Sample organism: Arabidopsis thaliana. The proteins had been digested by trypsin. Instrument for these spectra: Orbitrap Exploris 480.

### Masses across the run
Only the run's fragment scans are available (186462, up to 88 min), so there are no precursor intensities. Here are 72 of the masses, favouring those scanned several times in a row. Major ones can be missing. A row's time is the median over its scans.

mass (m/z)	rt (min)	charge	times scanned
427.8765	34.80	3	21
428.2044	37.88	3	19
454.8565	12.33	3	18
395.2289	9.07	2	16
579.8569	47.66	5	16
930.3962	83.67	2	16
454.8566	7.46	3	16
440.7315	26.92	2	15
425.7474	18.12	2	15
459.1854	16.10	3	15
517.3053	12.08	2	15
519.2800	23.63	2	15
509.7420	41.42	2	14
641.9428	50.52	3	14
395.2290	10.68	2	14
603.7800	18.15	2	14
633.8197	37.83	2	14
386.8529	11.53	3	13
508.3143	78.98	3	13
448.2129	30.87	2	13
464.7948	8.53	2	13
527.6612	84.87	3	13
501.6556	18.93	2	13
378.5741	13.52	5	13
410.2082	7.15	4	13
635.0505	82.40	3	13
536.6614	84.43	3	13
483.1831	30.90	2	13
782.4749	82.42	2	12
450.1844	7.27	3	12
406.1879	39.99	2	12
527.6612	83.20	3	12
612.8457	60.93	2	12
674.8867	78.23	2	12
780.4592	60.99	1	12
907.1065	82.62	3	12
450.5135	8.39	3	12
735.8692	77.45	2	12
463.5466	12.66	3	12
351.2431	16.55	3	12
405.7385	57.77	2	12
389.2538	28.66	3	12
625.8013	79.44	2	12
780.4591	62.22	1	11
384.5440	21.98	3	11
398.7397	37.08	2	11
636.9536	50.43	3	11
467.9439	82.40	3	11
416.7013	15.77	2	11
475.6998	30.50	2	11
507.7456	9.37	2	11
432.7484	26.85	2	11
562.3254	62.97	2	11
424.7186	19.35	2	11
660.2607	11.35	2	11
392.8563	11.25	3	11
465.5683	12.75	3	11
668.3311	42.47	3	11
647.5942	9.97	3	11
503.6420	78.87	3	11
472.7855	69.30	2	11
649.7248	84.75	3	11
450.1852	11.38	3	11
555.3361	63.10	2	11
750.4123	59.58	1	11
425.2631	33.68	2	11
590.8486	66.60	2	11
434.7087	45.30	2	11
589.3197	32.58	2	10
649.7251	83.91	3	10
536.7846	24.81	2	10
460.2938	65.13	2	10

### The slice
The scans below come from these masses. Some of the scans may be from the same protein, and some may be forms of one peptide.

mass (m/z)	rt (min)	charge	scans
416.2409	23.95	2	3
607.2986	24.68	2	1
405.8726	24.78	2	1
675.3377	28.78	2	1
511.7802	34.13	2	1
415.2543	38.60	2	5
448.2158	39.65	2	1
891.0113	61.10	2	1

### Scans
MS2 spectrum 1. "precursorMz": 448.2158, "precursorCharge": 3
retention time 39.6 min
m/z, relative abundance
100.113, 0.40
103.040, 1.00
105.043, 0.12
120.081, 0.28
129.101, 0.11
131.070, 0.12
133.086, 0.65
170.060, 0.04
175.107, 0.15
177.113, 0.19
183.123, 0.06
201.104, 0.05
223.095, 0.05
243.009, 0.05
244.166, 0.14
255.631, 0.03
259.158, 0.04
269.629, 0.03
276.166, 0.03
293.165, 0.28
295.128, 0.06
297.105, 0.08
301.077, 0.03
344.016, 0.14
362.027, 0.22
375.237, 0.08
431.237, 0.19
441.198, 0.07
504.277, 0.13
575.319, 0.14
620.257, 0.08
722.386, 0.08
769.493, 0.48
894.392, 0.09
Fragment assignments:
| m/z | ion |
|---|---|
| 276.166 | y2 |
| 375.237 | y3 |
| 504.277 | y4 |
| 575.319 | y5 |
| 722.386 | y6 |
| 620.257 | b6 |
| 120.081 | b3-H2O++ |
Peptide candidates:
1. KAGDVC[Methylthio]FAEVTR as its M+1 isotope (high, 90%)
Source protein: Serine/arginine-rich splicing factor SR34A (SR34A, A2RVS6)

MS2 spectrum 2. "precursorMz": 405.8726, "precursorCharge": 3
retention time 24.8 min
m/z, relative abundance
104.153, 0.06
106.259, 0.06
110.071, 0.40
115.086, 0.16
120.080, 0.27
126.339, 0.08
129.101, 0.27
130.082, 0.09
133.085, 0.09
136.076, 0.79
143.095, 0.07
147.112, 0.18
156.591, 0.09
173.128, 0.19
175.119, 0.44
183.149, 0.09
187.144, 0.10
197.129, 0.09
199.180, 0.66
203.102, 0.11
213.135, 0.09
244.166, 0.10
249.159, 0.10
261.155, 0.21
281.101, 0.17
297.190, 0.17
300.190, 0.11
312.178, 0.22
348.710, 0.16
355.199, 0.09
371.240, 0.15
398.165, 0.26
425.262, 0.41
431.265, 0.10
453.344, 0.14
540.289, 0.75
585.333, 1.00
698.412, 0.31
Fragment assignments:
| m/z | ion |
|---|---|
| 175.119 | y1 |
| 312.178 | y2 |
| 156.591 | y2++ |
| 425.262 | y3 |
| 213.135 | y3++ |
| 540.289 | y4 |
| 398.165 | b4 |
| 110.071 | immonium H |
| 136.076 | immonium Y |
Peptide candidates:
1. PQGDYIDLHR as its M+2 isotope (very high, 98%)
Source protein: Ribosome biogenesis protein NSA2 homolog (At5g06360, A0A178URX6)

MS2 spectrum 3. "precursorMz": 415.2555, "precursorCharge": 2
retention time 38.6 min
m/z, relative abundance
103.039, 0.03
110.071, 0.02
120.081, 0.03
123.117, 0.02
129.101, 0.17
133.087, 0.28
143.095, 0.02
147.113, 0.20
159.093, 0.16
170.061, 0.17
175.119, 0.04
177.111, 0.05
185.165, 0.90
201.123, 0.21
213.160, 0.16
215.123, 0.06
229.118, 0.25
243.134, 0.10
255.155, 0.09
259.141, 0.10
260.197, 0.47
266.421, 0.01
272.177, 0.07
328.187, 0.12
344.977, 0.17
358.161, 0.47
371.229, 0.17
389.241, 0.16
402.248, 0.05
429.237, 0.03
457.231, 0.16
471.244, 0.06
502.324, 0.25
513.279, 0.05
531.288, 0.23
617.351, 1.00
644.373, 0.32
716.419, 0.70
Fragment assignments:
| m/z | ion |
|---|---|
| 147.113 | y1 |
| 260.197 | y2 |
| 389.241 | y3 |
| 502.324 | y4 |
| 617.351 | y5 |
| 716.419 | y6 |
| 213.160 | b2 |
| 328.187 | b3 |
| 129.101 | y1-H2O |
| 371.229 | y3-H2O |
| 185.165 | a2 |
| 201.123 | int(DI-CO) |
| 229.118 | int(DI) |
| 243.134 | int(IE) |
| 358.161 | int(DIE) |
| 457.231 | int(VDIE) |
| 471.244 | int(DIEL) |
Peptide candidates:
1. IVDIELK (very high, 99%)
Source protein: Serine/arginine-rich splicing factor SR34A (SR34A, A2RVS6)

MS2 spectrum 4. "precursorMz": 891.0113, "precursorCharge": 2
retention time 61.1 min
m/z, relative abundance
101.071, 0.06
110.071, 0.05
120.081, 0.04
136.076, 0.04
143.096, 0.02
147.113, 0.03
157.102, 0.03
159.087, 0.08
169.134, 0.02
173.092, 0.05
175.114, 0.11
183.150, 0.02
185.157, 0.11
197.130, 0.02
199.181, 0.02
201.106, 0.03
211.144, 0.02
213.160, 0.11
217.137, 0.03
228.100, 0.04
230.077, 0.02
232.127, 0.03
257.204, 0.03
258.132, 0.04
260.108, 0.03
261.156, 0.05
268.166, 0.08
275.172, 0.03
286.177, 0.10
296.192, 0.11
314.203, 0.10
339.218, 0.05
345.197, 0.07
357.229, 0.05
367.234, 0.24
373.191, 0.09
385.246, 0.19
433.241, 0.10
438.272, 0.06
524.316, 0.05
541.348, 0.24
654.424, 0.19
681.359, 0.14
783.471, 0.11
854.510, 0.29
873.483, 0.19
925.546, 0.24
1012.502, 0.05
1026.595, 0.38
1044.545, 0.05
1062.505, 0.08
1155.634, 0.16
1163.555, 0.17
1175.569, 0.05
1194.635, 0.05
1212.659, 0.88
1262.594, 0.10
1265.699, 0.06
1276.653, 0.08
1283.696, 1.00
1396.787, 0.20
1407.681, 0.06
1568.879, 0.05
Fragment assignments:
| m/z | ion |
|---|---|
| 541.348 | y5 |
| 654.424 | y6 |
| 783.471 | y7 |
| 854.510 | y8 |
| 925.546 | y9 |
| 1026.595 | y10 |
| 1155.634 | y11 |
| 1212.659 | y12 |
| 1283.696 | y13 |
| 1396.787 | y14 |
| 1568.879 | y16 |
| 213.160 | b2 |
| 314.203 | b3 |
| 385.246 | b4 |
| 524.316 | y5-NH3 |
| 1194.635 | y12-H2O |
| 1265.699 | y13-H2O |
| 296.192 | b3-H2O |
| 367.234 | b4-H2O |
| 169.134 | int(PV-CO) |
| 173.092 | int(TA) |
| 183.150 | int(LP-CO) |
| 197.130 | int(PV) |
| 211.144 | int(LP) |
| 268.166 | int(PVA) |
| 286.177 | int(LTA) |
Peptide candidates:
1. VLTAIAGETAAELPVAVR (very high, 99%)
Source protein: Vacuolar protein sorting-associated protein 24 homolog 1 (VPS24-1, Q9FFB3)

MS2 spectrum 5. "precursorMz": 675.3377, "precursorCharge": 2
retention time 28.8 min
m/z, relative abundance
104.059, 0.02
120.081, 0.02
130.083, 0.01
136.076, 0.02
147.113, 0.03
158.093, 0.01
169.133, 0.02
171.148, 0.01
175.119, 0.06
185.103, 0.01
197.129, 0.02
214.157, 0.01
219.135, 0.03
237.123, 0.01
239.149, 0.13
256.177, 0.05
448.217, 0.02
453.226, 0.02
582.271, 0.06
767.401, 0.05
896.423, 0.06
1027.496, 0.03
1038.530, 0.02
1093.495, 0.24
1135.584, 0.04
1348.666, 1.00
Fragment assignments:
| m/z | ion |
|---|---|
| 175.119 | y1 |
| 453.226 | y3 |
| 582.271 | y4 |
| 1093.495 | y9 |
| 256.177 | b2 |
| 767.401 | b7 |
| 1027.496 | b9 |
| 158.093 | y1-NH3 |
| 239.149 | b2-NH3 |
| 1348.666 | precursor |
| 120.081 | immonium F |
Peptide candidates:
1. VRPVAEDEMFR as its M+1 isotope (very high, 99%)
Source protein: Ribosome biogenesis protein NSA2 homolog (At5g06360, A0A178URX6)

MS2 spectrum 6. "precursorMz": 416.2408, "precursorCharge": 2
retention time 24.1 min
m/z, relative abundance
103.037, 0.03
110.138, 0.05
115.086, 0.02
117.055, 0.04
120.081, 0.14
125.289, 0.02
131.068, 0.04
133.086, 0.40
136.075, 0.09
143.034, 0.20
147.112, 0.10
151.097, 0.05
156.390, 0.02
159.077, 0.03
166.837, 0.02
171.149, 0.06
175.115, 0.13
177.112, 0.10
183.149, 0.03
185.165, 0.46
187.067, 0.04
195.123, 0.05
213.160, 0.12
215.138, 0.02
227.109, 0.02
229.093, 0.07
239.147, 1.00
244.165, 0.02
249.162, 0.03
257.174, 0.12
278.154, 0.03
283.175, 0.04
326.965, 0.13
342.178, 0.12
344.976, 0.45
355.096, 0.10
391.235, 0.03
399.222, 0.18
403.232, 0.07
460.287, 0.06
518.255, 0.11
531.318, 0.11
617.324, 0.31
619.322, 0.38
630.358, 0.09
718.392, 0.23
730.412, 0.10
Fragment assignments:
| m/z | ion |
|---|---|
| 147.112 | y1 |
| 278.154 | y2 |
| 391.235 | y3 |
| 619.322 | y5 |
| 718.392 | y6 |
| 213.160 | b2 |
| 185.165 | a2 |
| 342.178 | int(NNL) |
Peptide candidates:
1. LVNNLMK (high, 95%)
Source protein: Vacuolar protein sorting-associated protein 24 homolog 1 (VPS24-1, Q9FFB3)

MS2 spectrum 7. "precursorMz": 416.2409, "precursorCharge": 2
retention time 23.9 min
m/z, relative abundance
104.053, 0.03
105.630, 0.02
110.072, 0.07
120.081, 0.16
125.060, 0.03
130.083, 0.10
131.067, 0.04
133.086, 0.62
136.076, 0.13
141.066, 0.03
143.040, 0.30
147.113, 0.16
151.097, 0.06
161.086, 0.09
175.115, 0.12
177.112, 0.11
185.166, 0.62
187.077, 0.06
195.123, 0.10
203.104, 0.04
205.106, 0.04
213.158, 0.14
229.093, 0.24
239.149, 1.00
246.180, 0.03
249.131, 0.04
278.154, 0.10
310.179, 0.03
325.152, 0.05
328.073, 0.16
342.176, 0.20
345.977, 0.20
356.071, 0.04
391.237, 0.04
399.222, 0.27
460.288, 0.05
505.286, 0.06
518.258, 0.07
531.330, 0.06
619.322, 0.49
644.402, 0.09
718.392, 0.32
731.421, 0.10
The same precursor as scan 6 and at about the same time. The peaks in common include that scan's b2, y1, y2, y3, y5 and y6.
Fragment assignments:
| m/z | ion |
|---|---|
| 147.113 | y1 |
| 278.154 | y2 |
| 391.237 | y3 |
| 619.322 | y5 |
| 718.392 | y6 |
| 213.158 | b2 |
| 310.179 | b3-NH3 |
| 185.166 | a2 |
| 342.176 | int(NNL) |
| 104.053 | immonium M |
Peptide candidates:
1. LVNNLMK (very high, 99%)
Source protein: Vacuolar protein sorting-associated protein 24 homolog 1 (VPS24-1, Q9FFB3)

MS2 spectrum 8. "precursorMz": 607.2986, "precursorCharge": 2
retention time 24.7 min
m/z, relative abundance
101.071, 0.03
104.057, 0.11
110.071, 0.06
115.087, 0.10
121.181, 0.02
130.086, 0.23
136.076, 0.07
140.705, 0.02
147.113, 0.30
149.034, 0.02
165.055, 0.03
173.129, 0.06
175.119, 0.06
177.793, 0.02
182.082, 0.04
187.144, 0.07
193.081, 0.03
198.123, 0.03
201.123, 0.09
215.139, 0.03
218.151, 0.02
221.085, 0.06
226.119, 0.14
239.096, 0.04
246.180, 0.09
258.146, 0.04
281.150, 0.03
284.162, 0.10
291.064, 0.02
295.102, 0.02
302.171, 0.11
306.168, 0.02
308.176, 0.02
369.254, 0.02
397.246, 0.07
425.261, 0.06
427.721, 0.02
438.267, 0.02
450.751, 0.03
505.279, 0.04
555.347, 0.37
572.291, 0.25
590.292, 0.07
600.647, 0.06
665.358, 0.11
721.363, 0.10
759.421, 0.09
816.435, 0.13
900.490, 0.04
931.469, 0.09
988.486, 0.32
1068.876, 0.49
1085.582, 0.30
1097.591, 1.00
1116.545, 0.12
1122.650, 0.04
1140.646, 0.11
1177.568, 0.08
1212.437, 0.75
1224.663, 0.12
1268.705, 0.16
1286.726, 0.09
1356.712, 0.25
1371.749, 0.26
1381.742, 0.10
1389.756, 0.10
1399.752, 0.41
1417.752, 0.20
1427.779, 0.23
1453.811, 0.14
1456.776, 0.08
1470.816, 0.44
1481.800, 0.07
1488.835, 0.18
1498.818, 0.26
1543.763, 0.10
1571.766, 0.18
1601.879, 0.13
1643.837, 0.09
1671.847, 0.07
Fragment assignments:
| m/z | ion |
|---|---|
| 175.119 | y1 |
| 425.261 | y3 |
| 816.435 | y6 |
| 931.469 | y7 |
| 988.486 | y8 |
| 1116.545 | y9 |
| 226.119 | b2 |
| 198.123 | a2 |
| 101.071 | immonium Q |
| 110.071 | immonium H |
| 136.076 | immonium Y |
Peptide candidates:
1. PQGDYIDLHR (moderate, 70%)
Source protein: Ribosome biogenesis protein NSA2 homolog (At5g06360, A0A178URX6), if the peptide is right

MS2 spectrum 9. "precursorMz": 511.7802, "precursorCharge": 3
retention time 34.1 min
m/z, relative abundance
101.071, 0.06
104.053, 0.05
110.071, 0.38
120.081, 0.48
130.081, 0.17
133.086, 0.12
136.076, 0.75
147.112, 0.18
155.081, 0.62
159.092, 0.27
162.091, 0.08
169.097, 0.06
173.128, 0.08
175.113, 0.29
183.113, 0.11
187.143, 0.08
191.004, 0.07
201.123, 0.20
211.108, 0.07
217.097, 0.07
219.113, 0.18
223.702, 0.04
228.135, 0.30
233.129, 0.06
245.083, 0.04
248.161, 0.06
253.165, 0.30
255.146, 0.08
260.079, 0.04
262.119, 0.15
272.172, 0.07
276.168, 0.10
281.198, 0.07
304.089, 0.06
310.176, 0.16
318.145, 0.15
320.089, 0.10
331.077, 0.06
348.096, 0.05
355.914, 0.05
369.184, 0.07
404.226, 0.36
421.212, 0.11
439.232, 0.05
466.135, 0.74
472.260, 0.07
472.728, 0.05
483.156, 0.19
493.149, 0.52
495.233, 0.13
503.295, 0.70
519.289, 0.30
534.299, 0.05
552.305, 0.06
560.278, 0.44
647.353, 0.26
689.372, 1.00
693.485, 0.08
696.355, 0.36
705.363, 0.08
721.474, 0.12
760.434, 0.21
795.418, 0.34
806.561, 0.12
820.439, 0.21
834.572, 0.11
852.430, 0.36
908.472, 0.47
Fragment assignments: no assignments
Peptide candidates: unassigned

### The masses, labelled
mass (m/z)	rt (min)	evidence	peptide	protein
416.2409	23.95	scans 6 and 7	LVNNLMK	VPS24-1
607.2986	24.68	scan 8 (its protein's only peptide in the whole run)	PQGDYIDLHR (uncertain)	Ribosome biogenesis protein NSA2 homolog (A0A178URX6), if the peptide is right (rests on one peptide)
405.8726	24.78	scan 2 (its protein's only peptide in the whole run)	PQGDYIDLHR as its M+2 isotope	Ribosome biogenesis protein NSA2 homolog (A0A178URX6) (rests on one peptide)
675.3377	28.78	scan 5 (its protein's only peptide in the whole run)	VRPVAEDEMFR as its M+1 isotope	Ribosome biogenesis protein NSA2 homolog (A0A178URX6) (rests on one peptide)
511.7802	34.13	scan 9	unlabelled	-
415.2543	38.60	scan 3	IVDIELK	SR34A
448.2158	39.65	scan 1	KAGDVC[Methylthio]FAEVTR as its M+1 isotope	SR34A
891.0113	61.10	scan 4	VLTAIAGETAAELPVAVR	VPS24-1

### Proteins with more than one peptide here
- Scans 1 and 3: 2 peptides of Serine/arginine-rich splicing factor SR34A (SR34A, A2RVS6). These scans cover residues 33-39 and 144-155 of its 300 residues.
- Scans 2 and 5: 2 peptides of Ribosome biogenesis protein NSA2 homolog (At5g06360, A0A178URX6). These scans cover residues 2-11 and 124-134 of its 260 residues. Scan 8 may belong here too.
- Scans 4, 6 and 7: 2 peptides of Vacuolar protein sorting-associated protein 24 homolog 1 (VPS24-1, Q9FFB3). These scans cover residues 115-121 and 170-187 of its 229 residues.